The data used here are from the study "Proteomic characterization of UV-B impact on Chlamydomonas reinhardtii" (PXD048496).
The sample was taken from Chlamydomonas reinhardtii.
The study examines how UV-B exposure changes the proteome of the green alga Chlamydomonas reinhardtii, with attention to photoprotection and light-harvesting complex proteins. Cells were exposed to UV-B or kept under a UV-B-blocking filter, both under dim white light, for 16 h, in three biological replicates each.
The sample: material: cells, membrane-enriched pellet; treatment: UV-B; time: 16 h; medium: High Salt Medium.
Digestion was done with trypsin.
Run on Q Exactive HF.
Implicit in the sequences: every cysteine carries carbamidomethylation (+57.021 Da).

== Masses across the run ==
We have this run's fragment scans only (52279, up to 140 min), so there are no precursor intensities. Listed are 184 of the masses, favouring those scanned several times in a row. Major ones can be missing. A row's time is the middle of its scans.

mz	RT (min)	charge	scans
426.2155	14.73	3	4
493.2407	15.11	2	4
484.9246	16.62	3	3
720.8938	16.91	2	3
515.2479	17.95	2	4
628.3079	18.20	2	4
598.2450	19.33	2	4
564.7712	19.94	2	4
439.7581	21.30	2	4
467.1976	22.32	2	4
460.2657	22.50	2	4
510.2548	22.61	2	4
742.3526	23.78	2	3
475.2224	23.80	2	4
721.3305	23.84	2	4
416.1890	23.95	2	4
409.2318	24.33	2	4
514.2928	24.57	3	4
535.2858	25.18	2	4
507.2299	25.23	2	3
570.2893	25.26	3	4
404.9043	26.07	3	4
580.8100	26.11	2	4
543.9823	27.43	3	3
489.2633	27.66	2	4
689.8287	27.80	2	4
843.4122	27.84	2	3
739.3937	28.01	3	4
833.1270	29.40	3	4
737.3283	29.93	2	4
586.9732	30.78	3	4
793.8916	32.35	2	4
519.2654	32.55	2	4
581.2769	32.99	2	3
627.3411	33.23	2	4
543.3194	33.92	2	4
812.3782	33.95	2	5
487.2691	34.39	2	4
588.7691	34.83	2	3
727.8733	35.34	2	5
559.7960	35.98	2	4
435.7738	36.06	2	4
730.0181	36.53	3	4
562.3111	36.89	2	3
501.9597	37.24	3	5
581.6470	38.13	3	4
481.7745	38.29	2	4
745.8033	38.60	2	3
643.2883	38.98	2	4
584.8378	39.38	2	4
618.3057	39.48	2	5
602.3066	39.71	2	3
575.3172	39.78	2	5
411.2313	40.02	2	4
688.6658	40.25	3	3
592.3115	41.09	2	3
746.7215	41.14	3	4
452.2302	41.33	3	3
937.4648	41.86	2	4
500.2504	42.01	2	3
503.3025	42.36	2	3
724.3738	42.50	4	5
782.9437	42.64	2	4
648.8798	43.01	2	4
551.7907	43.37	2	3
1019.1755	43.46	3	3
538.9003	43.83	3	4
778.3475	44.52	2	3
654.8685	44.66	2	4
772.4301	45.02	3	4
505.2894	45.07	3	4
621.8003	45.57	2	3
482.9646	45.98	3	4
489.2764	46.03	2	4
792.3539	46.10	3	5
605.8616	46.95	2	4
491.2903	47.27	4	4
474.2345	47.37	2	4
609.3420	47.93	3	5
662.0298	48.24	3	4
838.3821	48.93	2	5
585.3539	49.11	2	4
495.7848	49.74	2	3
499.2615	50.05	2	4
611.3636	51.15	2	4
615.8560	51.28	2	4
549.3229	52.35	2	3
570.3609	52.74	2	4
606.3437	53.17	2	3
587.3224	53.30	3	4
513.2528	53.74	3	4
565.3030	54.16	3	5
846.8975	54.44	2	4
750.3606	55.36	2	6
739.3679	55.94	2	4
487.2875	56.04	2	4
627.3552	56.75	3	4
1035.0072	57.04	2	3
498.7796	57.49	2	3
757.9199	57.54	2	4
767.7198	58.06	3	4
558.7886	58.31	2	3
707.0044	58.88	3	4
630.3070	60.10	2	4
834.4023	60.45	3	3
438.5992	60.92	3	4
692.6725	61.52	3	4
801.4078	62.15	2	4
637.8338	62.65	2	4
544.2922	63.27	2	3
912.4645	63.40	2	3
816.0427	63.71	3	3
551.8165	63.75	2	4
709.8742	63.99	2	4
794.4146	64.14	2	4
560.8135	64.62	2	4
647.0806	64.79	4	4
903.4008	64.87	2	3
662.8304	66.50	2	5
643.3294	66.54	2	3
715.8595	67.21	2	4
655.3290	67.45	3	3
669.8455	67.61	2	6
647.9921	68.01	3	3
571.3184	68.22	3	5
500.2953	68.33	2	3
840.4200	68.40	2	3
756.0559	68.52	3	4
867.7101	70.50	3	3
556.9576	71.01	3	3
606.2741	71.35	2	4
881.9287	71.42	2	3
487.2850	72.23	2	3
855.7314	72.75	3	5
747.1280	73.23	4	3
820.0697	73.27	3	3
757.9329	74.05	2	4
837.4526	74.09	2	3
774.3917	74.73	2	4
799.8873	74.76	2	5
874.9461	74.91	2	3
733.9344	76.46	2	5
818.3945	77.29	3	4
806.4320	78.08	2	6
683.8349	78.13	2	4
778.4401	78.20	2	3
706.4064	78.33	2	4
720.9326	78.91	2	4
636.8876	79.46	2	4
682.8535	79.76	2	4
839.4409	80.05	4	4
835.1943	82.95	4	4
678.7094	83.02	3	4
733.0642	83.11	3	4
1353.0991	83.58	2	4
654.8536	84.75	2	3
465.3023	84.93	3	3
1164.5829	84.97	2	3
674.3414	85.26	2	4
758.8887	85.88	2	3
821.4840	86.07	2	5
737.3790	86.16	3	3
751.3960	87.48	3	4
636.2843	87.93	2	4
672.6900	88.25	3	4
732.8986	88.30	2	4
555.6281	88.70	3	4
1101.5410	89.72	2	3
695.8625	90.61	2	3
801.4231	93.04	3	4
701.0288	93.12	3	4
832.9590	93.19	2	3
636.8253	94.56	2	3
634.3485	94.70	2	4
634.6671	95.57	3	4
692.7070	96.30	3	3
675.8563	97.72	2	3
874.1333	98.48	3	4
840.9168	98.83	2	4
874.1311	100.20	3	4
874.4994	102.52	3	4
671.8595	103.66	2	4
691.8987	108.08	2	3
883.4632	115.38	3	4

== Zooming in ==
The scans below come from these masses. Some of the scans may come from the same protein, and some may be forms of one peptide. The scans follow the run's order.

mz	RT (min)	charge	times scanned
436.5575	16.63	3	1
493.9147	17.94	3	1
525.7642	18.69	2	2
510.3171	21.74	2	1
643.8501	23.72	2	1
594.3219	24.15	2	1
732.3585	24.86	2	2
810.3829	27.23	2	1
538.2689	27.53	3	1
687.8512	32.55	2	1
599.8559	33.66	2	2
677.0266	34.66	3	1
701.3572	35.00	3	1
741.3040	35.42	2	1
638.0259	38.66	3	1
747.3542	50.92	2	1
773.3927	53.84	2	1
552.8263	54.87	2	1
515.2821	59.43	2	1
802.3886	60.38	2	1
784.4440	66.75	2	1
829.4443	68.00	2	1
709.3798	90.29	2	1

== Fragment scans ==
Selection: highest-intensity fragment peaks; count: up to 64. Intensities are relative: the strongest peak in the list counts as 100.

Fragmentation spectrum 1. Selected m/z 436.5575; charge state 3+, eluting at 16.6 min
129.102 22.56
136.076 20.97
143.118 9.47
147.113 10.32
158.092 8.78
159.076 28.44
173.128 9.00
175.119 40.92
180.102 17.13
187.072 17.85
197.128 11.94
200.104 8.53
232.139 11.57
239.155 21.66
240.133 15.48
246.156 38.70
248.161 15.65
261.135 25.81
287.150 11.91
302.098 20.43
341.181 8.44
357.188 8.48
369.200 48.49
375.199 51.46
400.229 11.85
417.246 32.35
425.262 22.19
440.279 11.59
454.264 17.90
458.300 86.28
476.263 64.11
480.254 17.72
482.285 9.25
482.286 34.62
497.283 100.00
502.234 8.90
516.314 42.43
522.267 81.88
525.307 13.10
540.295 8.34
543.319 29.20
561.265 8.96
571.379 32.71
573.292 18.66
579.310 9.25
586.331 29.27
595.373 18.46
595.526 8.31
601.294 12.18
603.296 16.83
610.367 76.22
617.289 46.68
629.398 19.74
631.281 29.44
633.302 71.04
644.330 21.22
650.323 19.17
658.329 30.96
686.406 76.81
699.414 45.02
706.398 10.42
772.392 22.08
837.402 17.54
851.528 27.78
What each peak is: 158.09 (y1-NH3) | 175.12 (y1) | 180.10 (b3^2) | 240.13 (b2-H2O) | 246.16 (y2) | 341.18 (b3-H2O) | 357.19 (y3-H2O) | 375.20 (y3) | 454.26 (b4-H2O) | 522.27 (y4) | 525.31 (b5-H2O) | 543.32 (b5) | 633.30 (y5-NH3) | 650.32 (y5)
Peptide call: EKTIADQFEAR (0.99)
Probable co-eluting peptide: DADLPITK [z=2] - 147.11 (y1) | 187.07 (b2) | 248.16 (y2) | 302.10 (b3) | 458.30 (y4) | 571.38 (y5) | 686.41 (y6)

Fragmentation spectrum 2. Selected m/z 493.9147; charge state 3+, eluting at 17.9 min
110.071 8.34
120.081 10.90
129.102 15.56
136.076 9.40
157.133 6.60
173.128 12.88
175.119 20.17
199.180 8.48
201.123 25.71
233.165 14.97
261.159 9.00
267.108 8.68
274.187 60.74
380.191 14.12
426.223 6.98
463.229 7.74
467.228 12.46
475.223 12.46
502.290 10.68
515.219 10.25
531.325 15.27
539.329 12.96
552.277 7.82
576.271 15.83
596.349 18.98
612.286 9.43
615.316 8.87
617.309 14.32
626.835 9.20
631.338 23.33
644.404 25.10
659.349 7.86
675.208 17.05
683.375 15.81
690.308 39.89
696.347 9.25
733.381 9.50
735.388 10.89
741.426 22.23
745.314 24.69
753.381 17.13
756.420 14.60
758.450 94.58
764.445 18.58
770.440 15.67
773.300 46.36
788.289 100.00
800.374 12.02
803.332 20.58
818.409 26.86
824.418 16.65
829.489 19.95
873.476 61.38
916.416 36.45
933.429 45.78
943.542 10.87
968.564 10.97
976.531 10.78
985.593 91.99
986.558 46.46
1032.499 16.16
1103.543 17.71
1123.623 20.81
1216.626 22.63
What each peak is: 110.07 (immonium H) | 120.08 (immonium F) | 129.10 (y1-H2O) | 463.23 (y9^2) | 696.35 (y6) | 753.38 (y7) | 824.42 (y8)
Peptide call: [Formyl]-VLQADTAGGHAFHK (0.35)

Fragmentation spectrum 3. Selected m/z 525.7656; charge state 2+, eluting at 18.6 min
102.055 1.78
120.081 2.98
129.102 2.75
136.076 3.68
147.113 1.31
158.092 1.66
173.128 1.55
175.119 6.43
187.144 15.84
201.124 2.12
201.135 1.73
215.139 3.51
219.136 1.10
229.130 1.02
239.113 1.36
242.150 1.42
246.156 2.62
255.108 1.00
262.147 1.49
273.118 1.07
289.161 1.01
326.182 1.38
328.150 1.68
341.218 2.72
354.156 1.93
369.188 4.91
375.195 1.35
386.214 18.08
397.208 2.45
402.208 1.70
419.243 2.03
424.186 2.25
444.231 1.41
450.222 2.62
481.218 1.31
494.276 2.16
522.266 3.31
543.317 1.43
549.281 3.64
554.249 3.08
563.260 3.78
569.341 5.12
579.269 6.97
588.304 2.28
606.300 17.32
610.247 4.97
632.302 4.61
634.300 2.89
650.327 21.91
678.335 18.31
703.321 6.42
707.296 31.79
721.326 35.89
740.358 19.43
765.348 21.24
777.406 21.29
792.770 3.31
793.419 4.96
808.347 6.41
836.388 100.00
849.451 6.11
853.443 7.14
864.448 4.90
Against scan 1, this peptide measures about 257.13 Da lighter. Recurring here: scan 1's y1, y2, y3, y4 and y5.
What each peak is: 102.06 (immonium E) | 120.08 (immonium F) | 158.09 (y1-NH3) | 175.12 (y1) | 187.14 (a2) | 215.14 (b2) | 229.13 (y2-NH3) | 246.16 (y2) | 375.20 (y3) | 522.27 (y4) | 650.33 (y5) | 765.35 (y6) | 836.39 (y7)
Peptide call: TIADQFEAR (0.99)

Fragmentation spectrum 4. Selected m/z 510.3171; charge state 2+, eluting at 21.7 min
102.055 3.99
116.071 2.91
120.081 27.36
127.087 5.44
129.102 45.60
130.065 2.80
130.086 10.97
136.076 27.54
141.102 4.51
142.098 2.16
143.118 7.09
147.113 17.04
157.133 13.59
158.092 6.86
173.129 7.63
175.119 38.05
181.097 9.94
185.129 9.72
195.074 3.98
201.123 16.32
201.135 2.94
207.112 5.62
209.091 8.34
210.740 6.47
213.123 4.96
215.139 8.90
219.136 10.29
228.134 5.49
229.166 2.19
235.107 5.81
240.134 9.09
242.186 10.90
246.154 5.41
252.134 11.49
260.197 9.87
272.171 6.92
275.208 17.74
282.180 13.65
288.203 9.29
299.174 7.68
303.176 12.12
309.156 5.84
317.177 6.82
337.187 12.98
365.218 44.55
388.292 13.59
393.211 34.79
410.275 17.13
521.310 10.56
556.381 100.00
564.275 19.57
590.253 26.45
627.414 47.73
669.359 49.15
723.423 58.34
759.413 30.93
What each peak is: 129.10 (y1-H2O) | 130.09 (y1-NH3) | 147.11 (y1) | 181.10 (a2) | 209.09 (b2) | 240.13 (int APA) | 252.13 (a3) | 275.21 (y2) | 282.18 (int PAL) | 365.22 (a4) | 388.29 (y3) | 393.21 (b4) | 410.28 (int PALK) | 521.31 (int PALAPA) | 556.38 (y5) | 627.41 (y6)
Peptide call: [Gln->pyro-Glu]-QPALAPALKK (0.99)

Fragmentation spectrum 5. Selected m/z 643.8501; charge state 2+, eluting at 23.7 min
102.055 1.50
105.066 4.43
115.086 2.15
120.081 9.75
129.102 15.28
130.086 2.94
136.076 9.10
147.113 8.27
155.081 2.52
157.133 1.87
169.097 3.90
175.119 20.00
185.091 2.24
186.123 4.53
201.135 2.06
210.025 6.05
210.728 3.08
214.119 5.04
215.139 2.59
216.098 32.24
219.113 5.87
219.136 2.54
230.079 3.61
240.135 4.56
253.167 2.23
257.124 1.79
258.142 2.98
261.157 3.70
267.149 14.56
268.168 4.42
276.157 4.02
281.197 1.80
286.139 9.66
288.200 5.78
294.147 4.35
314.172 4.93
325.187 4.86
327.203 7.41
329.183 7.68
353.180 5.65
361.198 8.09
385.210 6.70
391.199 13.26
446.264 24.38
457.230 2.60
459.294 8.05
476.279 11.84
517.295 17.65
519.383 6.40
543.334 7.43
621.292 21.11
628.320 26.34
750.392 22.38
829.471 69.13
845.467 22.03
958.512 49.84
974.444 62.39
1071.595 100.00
What each peak is: 102.06 (immonium E) | 129.10 (y1-H2O) | 130.09 (y1-NH3) | 147.11 (y1) | 216.10 (b2) | 257.12 (int QAG) | 258.14 (y2-H2O) | 276.16 (y2) | 314.17 (y6-H2O^2) | 329.18 (b3) | 446.26 (y4) | 517.30 (y5) | 628.32 (y6-NH3) | 829.47 (y8) | 958.51 (y9) | 1071.60 (y10)
Peptide call: SQIEAIQAGIEK (0.99)

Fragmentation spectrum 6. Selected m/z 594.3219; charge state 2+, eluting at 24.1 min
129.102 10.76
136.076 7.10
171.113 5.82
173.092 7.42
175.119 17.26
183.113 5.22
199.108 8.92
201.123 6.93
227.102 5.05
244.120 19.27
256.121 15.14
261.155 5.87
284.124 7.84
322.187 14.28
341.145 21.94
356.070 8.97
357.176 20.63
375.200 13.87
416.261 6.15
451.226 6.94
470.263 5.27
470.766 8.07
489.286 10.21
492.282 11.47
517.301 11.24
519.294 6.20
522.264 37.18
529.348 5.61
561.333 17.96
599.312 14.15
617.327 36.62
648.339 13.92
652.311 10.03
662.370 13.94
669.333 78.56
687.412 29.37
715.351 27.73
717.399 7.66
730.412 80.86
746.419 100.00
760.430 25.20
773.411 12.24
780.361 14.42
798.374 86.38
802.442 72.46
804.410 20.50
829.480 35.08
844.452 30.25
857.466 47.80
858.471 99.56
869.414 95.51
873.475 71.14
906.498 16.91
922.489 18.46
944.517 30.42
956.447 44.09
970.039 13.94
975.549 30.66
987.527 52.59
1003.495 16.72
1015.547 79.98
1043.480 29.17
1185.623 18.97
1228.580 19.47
What each peak is: 173.09 (b2) | 175.12 (y1) | 416.26 (y4) | 529.35 (y5) | 687.41 (y7) | 802.44 (y8) | 873.48 (y9) | 944.52 (y10) | 1015.55 (y11)
Peptide call: TAAAADSALAGLR (0.99)
Probable co-eluting peptide: LDQVIELNGGK [z=2] - 261.16 (y3) | 357.18 (b3) | 375.20 (y4) | 617.33 (y6) | 730.41 (y7) | 829.48 (y8)

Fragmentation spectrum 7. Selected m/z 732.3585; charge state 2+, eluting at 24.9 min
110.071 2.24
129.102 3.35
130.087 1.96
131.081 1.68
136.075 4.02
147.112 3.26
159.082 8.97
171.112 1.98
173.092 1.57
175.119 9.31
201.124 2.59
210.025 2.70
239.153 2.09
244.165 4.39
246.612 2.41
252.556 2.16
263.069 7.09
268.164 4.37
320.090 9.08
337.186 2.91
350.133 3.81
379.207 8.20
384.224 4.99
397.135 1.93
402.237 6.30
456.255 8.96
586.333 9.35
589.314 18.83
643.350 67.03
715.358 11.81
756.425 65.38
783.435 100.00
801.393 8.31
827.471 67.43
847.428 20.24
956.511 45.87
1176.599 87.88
What each peak is: 131.08 (a2) | 136.08 (immonium Y) | 171.11 (int IG) | 175.12 (y1) | 350.13 (int EGY) | 586.33 (y6) | 643.35 (y7) | 756.43 (y8) | 827.47 (y9) | 956.51 (y10) | 1176.60 (y12)
Peptide call: SAEGYEAIGGGSPLR (0.99)

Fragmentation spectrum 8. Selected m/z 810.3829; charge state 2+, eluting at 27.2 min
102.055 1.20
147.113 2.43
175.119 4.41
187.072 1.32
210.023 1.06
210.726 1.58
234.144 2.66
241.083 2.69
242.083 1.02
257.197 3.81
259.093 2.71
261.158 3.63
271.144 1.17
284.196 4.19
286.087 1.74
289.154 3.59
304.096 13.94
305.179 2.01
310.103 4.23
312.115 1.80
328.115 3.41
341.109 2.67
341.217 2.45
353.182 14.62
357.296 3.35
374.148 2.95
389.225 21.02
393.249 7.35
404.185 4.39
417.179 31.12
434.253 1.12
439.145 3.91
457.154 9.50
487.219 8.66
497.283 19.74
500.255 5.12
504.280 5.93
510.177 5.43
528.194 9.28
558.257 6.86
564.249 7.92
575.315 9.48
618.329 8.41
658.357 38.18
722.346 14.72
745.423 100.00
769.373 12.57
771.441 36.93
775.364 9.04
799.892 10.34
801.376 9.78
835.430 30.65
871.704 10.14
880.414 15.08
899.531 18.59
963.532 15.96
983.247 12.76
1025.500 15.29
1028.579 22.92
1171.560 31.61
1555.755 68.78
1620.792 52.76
What each peak is: 102.06 (immonium E) | 175.12 (y1) | 310.10 (b3-H2O) | 328.12 (b3) | 439.15 (b4-H2O) | 457.15 (b4) | 504.28 (y4) | 510.18 (b5-H2O) | 528.19 (b5) | 575.32 (y5) | 658.36 (y6-CH4SO) | 722.35 (y6) | 771.44 (y7-CH4SO) | 801.38 (precursor-H2O^2) | 835.43 (y7) | 880.41 (b8-H2O) | 899.53 (y8-CH4SO) | 963.53 (y8) | 1028.58 (y9-CH4SO)
Peptide call: [Gln->pyro-Glu]-QSEEAEKLM[Oxidation]ADTLR (0.99)

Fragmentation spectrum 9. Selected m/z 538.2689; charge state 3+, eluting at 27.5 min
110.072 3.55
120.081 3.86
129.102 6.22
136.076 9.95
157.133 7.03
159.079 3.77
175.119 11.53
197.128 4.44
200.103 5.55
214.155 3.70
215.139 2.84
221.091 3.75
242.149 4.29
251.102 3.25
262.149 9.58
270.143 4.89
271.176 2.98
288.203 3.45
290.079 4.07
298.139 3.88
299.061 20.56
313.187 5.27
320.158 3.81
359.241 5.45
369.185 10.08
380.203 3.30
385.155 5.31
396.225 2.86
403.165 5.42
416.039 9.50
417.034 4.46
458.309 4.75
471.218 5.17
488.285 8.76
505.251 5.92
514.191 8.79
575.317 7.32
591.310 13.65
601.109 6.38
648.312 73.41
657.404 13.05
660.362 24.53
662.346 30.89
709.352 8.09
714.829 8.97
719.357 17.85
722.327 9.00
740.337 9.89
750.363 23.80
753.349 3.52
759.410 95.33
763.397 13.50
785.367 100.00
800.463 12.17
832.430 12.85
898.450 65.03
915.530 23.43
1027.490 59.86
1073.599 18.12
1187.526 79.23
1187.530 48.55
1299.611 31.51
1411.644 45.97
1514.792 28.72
What each peak is: 110.07 (immonium H) | 157.13 (a2) | 175.12 (y1) | 200.10 (int AQ) | 214.16 (int QL-CO) | 242.15 (int QL) | 271.18 (y2-NH3) | 288.20 (y2) | 290.08 (int CE) | 313.19 (b3) | 359.24 (y3) | 385.16 (int LCE-H2O) | 403.17 (int LCE) | 488.29 (y4) | 505.25 (y8-H2O^2) | 648.31 (y5) | 714.83 (y11^2) | 750.36 (y12^2) | 785.37 (y6) | 898.45 (y7) | 1027.49 (y8) | 1187.53 (y9) | 1411.64 (y11-NH3)
Peptide call: LAQLCELHCEALR (0.99)

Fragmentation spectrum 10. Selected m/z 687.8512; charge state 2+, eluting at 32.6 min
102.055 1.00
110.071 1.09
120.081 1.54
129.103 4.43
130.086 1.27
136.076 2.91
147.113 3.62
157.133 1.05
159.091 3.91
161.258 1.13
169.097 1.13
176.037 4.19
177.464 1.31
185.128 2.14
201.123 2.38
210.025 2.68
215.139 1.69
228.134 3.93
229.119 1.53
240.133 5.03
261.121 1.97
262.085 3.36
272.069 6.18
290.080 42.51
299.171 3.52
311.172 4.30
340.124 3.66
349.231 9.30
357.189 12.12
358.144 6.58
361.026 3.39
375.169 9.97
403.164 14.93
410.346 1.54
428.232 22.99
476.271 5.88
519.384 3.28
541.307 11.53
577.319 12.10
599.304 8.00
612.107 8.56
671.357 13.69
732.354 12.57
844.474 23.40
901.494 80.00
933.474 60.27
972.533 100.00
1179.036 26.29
What each peak is: 102.06 (immonium E) | 129.10 (y1-H2O) | 130.09 (y1-NH3) | 147.11 (y1) | 157.13 (int LA-CO) | 176.04 (b1) | 185.13 (int LA) | 201.12 (int TV) | 215.14 (int LT) | 228.13 (int NL) | 262.09 (a2) | 272.07 (b2-H2O) | 290.08 (b2) | 299.17 (int NLA) | 375.17 (a3) | 403.16 (b3) | 476.27 (y4) | 577.32 (y5) | 599.30 (int PGLTET) | 844.47 (y8) | 901.49 (y9) | 972.53 (y10)
Peptide call: [Formyl]-M[Oxidation]NLAGPGLTETVK (0.90)

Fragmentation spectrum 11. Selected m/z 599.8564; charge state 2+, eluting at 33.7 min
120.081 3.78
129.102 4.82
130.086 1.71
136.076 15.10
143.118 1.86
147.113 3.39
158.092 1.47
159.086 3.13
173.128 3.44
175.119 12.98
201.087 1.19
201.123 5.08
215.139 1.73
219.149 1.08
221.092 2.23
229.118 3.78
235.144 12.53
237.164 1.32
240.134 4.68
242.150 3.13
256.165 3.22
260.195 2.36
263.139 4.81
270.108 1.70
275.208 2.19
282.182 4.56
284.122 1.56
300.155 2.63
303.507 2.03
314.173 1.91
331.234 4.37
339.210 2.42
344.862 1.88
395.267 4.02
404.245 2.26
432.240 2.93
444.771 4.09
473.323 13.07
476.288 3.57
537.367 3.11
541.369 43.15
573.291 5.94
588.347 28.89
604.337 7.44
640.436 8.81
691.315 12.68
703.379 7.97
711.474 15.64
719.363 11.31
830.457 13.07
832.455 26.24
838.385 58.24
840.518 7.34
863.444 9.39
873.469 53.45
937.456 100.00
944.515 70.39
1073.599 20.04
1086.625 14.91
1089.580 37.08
What each peak is: 129.10 (y1-H2O) | 130.09 (y1-NH3) | 147.11 (y1) | 173.13 (a2) | 201.12 (b2) | 240.13 (b3-H2O) | 260.20 (y2) | 331.23 (y3) | 541.37 (y5) | 640.44 (y6) | 711.47 (y7) | 840.52 (y8)
Peptide call: LSGTEAVPIALK (0.90)

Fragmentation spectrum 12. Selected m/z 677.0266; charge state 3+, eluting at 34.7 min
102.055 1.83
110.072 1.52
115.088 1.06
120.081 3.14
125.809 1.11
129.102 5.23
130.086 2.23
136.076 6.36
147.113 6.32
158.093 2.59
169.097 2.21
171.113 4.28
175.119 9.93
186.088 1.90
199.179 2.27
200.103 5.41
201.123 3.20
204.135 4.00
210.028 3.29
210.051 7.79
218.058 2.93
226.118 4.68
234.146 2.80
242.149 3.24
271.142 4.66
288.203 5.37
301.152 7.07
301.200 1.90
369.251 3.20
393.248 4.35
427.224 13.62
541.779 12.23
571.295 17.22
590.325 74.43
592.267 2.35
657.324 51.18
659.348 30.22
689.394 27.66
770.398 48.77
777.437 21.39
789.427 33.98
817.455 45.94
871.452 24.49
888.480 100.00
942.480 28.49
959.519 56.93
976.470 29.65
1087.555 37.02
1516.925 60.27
What each peak is: 102.06 (immonium E) | 158.09 (y1-NH3) | 175.12 (y1) | 200.10 (int AQ) | 242.15 (int QI) | 271.14 (int AQA) | 288.20 (y2) | 301.15 (int TAQ) | 427.22 (b7-H2O^2) | 571.30 (b10^2) | 590.33 (y5) | 657.32 (b5) | 689.39 (y6) | 770.40 (b6) | 817.46 (y7) | 871.45 (b7) | 888.48 (y8) | 942.48 (b8) | 959.52 (y9)
Peptide call: REEEILTAQAAQVSSQIR (0.99)

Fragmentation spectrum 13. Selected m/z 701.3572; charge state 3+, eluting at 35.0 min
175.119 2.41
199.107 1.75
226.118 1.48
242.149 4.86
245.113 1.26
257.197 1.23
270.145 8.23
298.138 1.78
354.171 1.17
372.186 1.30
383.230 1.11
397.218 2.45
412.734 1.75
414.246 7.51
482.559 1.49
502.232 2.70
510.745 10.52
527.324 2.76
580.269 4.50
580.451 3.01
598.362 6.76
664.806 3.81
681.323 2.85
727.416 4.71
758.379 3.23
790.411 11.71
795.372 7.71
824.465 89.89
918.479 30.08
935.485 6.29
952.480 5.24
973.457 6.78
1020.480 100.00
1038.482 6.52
What each peak is: 175.12 (y1) | 242.15 (b2) | 298.14 (int PEA) | 354.17 (b3-NH3) | 397.22 (y4-NH3) | 412.73 (y8^2) | 414.25 (y4) | 527.32 (y5) | 598.36 (y6) | 727.42 (y7) | 758.38 (b6-NH3) | 824.47 (y8) | 935.49 (y9-NH3) | 973.46 (b8-CH4SO)
Peptide call: LQEEKFDM[Oxidation]LQPEAIPAAR (0.90)

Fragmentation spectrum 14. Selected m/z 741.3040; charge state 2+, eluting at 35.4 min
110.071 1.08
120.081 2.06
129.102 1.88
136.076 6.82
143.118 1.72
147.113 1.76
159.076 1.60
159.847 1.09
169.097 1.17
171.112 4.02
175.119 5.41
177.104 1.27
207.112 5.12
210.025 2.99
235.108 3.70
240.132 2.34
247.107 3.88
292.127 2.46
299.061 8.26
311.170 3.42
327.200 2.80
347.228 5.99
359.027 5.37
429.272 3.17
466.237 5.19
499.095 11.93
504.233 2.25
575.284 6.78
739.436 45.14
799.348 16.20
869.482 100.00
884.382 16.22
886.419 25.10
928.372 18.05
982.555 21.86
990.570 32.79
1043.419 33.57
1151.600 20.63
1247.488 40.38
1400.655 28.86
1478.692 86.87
What each peak is: 120.08 (immonium F) | 136.08 (immonium Y) | 175.12 (y1) | 207.11 (a2) | 235.11 (b2) | 292.13 (b3) | 799.35 (y6) | 928.37 (y7) | 1043.42 (y8) | 1247.49 (y10)
Peptide call: YAGFDESEFTCR (0.99)

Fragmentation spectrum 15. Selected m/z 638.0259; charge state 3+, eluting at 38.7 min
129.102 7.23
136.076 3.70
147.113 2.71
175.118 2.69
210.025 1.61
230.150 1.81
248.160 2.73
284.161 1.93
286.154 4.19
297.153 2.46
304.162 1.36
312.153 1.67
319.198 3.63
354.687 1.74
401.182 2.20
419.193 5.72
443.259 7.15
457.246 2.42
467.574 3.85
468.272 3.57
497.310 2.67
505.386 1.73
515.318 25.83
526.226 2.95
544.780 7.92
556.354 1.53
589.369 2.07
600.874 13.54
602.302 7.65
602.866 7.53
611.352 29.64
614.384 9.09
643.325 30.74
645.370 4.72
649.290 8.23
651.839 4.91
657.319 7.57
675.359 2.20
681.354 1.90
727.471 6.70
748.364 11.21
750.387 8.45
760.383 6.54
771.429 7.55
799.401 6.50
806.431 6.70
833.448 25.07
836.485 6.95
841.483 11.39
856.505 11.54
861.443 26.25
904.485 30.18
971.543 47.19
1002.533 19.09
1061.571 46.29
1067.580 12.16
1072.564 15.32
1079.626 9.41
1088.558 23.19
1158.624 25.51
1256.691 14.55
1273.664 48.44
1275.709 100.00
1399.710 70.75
What each peak is: 129.10 (y1-H2O) | 147.11 (y1) | 284.16 (b3) | 443.26 (y4) | 611.35 (y6) | 806.43 (y16-NH3^2) | 833.45 (b8) | 841.48 (y17-H2O^2) | 904.49 (b9) | 1072.56 (b11) | 1079.63 (y11)
Peptide call: [Formyl]-LAAGLHLEAPATKPAPAQK (0.35)

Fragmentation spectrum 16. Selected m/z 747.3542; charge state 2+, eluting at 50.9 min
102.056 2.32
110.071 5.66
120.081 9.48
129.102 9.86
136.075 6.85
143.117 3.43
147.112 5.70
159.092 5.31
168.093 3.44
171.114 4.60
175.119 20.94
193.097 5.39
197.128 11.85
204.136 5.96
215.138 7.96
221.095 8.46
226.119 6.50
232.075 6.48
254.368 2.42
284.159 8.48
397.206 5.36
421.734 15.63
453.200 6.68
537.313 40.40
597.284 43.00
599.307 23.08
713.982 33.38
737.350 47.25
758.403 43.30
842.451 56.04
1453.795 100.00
What each peak is: none
Peptide call: unassigned

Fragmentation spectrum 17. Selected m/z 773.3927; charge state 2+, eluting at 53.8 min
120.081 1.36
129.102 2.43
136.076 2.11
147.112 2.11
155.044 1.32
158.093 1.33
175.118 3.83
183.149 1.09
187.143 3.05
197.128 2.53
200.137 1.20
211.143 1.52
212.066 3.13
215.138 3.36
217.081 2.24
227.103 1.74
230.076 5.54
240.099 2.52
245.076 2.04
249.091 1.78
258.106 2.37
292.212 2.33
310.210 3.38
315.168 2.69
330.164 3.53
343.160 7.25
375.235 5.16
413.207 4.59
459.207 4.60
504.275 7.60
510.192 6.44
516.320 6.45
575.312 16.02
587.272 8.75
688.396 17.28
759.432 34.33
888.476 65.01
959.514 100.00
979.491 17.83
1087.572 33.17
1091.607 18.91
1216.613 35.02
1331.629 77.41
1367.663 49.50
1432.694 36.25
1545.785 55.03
What each peak is: 158.09 (y1-NH3) | 175.12 (y1) | 187.14 (a2) | 197.13 (b2-H2O) | 215.14 (b2) | 217.08 (int TD) | 240.10 (int EQ-H2O) | 245.08 (int DE) | 258.11 (int EQ) | 330.16 (b3) | 375.24 (y3) | 459.21 (b4) | 504.28 (y4) | 575.31 (y5) | 587.27 (b5) | 688.40 (y6) | 759.43 (y7) | 888.48 (y8) | 959.51 (y9) | 1087.57 (y10) | 1216.61 (y11) | 1331.63 (y12) | 1432.69 (y13)
Peptide call: ITDEQAEALAESLR (0.99)

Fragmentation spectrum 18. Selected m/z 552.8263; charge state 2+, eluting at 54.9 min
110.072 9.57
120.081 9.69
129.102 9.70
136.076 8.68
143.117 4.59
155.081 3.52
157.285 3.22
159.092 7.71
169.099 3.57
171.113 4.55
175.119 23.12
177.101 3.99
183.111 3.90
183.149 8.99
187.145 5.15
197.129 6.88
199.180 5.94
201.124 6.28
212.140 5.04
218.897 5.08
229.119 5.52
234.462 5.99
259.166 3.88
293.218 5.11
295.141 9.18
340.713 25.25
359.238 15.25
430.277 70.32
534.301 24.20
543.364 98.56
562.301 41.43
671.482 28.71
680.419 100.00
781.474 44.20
What each peak is: 110.07 (immonium H) | 175.12 (y1) | 183.11 (a2) | 340.71 (y6^2) | 359.24 (y3) | 430.28 (y4) | 534.30 (a5) | 543.36 (y5) | 562.30 (b5) | 680.42 (y6) | 781.47 (y7)
Peptide call: [Gln->pyro-Glu]-QVLTHLAALR (0.90)

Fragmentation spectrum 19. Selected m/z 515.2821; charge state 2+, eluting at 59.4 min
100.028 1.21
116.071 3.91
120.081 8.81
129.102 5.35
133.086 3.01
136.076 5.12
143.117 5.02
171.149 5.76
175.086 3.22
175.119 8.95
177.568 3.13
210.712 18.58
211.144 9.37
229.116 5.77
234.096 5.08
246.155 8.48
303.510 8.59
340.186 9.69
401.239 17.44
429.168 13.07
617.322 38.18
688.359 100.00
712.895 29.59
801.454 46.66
What each peak is: 175.12 (y1) | 229.12 (b2) | 246.16 (y2) | 617.32 (y5) | 688.36 (y6) | 801.45 (y7)
Peptide call: DLLAELEAR (0.80) / DLLAEIEAR (0.15)

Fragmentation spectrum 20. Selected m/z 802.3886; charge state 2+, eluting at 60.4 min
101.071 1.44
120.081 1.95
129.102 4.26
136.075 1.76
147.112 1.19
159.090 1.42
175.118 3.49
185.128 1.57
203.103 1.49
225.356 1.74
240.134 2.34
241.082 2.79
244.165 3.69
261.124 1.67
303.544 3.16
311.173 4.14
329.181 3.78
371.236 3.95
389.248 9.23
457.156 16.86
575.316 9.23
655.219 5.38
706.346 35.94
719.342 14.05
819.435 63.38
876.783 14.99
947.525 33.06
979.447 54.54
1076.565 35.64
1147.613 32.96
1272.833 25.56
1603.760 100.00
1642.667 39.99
Relative to scan 8, this peptide measures about 15.99 Da lighter. The peaks in common include that scan's b4, y1 and y5. Moved by the same mass: that scan's y6 to 706.35, y7 to 819.44, y8 to 947.53.
What each peak is: 101.07 (immonium Q) | 175.12 (y1) | 329.18 (int AEK) | 371.24 (y3-H2O) | 389.25 (y3) | 457.16 (b4) | 575.32 (y5) | 706.35 (y6) | 819.44 (y7) | 947.53 (y8) | 1076.57 (y9) | 1147.61 (y10) | 1603.76 (precursor)
Peptide call: [Gln->pyro-Glu]-QSEEAEKLMADTLR (0.99)

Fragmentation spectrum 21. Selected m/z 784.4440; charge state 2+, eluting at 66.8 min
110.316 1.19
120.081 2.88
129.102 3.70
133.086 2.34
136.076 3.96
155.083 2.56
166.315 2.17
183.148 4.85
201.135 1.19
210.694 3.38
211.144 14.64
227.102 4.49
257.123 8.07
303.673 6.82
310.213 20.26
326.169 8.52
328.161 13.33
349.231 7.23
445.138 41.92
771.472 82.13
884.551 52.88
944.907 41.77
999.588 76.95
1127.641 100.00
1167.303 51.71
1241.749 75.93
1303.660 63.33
What each peak is: 183.15 (int LP-CO) | 211.14 (int LP) | 257.12 (b4) | 326.17 (int DLP) | 328.16 (b5) | 771.47 (y7) | 884.55 (y8) | 999.59 (y9) | 1127.64 (y10)
Peptide call: GGAAALQDLPSLVVTR (0.90)

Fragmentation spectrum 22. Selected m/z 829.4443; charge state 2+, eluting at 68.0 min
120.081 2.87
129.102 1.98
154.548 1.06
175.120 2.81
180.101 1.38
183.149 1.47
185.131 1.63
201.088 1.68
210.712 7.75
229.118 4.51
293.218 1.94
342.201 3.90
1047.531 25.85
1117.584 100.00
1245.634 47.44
What each peak is: 175.12 (y1) | 201.09 (int AE) | 229.12 (b2) | 342.20 (b3) | 1117.58 (y11) | 1245.63 (y12)
Peptide call: LDLAQAESVSELVGAR (0.90)

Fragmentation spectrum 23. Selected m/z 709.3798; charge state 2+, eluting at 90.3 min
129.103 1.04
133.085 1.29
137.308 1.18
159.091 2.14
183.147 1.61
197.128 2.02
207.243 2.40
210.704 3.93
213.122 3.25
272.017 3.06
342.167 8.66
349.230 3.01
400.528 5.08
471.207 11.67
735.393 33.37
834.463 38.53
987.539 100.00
What each peak is: 213.12 (b2) | 342.17 (b3) | 471.21 (b4) | 735.39 (y7) | 834.46 (y8)
Peptide call: [Formyl]-LAEELVSTATTVR (0.40)

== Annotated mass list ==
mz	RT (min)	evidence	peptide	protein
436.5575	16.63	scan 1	EKTIADQFEAR	Ribosomal protein L19 (A8IA18)
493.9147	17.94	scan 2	[Formyl]-VLQADTAGGHAFHK (only a guess)	Succinate dehydrogenase [ubiquinone] cytochrome b small subunit (A0A1Q2XCW7), if the peptide is right
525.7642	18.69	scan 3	TIADQFEAR	Ribosomal protein L19 (A8IA18)
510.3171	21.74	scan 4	[Gln->pyro-Glu]-QPALAPALKK	BP28 C-terminal domain-containing protein (A0A2K3D6D3)
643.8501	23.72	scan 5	SQIEAIQAGIEK	TrmE-type G domain-containing protein (A0A2K3CVZ3)
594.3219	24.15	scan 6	TAAAADSALAGLR	TrmE-type G domain-containing protein (A0A2K3CVZ3)
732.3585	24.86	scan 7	SAEGYEAIGGGSPLR	Ferrochelatase (A0A2K3DKI3)
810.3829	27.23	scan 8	[Gln->pyro-Glu]-QSEEAEKLM[Oxidation]ADTLR	Uncharacterized protein (A0A2K3E4N7)
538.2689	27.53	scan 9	LAQLCELHCEALR	Methyltransferase type 11 domain-containing protein (A8IJL8)
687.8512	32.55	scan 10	[Formyl]-M[Oxidation]NLAGPGLTETVK	Succinate dehydrogenase [ubiquinone] cytochrome b small subunit (A0A1Q2XCW7)
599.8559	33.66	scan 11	LSGTEAVPIALK	TrmE-type G domain-containing protein (A0A2K3CVZ3)
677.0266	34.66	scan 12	REEEILTAQAAQVSSQIR	Uncharacterized protein (A0A2K3E4N7)
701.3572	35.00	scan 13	LQEEKFDM[Oxidation]LQPEAIPAAR	Uncharacterized protein (A0A2K3E4N7)
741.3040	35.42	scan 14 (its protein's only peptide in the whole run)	YAGFDESEFTCR	phosphoserine phosphatase (A0A2K3DTK0) (rests on one peptide)
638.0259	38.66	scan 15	[Formyl]-LAAGLHLEAPATKPAPAQK (only a guess)	Ribosomal protein L19 (A8IA18), if the peptide is right
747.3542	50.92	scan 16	no label	-
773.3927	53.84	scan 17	ITDEQAEALAESLR	Ferrochelatase (A0A2K3DKI3)
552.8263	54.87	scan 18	[Gln->pyro-Glu]-QVLTHLAALR	BP28 C-terminal domain-containing protein (A0A2K3D6D3)
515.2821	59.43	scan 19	DLLAELEAR (I or L uncertain)	TrmE-type G domain-containing protein (A0A2K3CVZ3)
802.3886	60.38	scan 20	[Gln->pyro-Glu]-QSEEAEKLMADTLR	Uncharacterized protein (A0A2K3E4N7)
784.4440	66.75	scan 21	GGAAALQDLPSLVVTR	BP28 C-terminal domain-containing protein (A0A2K3D6D3)
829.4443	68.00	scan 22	LDLAQAESVSELVGAR	TrmE-type G domain-containing protein (A0A2K3CVZ3)
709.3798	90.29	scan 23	[Formyl]-LAEELVSTATTVR (only a guess)	Uncharacterized protein (A0A2K3E4N7), if the peptide is right

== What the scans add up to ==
- Scans 1 and 3: 2 peptides of Ribosomal protein L19 (CHLRE_02g075700v5, A8IA18). These scans cover residues 152-162 of its 200 residues. Scan 15 may belong here too.
- Scans 4, 18 and 21: 3 peptides of BP28 C-terminal domain-containing protein (CHLRE_12g548000v5, A0A2K3D6D3). These scans cover residues 17-26 and 990-1015 of its 2536 residues.
- Scans 5, 6, 11, 19 and 22: 5 peptides of TrmE-type G domain-containing protein (CHLRE_16g681238v5, A0A2K3CVZ3). These scans cover residues 206-217, 310-338, 354-362 and 379-390 of its 669 residues.
- Scans 7 and 17: 2 peptides of Ferrochelatase (CHLRE_07g339750v5, A0A2K3DKI3). These scans cover residues 143-157 and 159-172 of its 552 residues.
- Scans 8, 12, 13 and 20: 3 peptides of Uncharacterized protein (CHLRE_01g001100v5, A0A2K3E4N7). These scans cover residues 259-276, 327-344 and 490-503 of its 681 residues. Scan 23 may belong here too.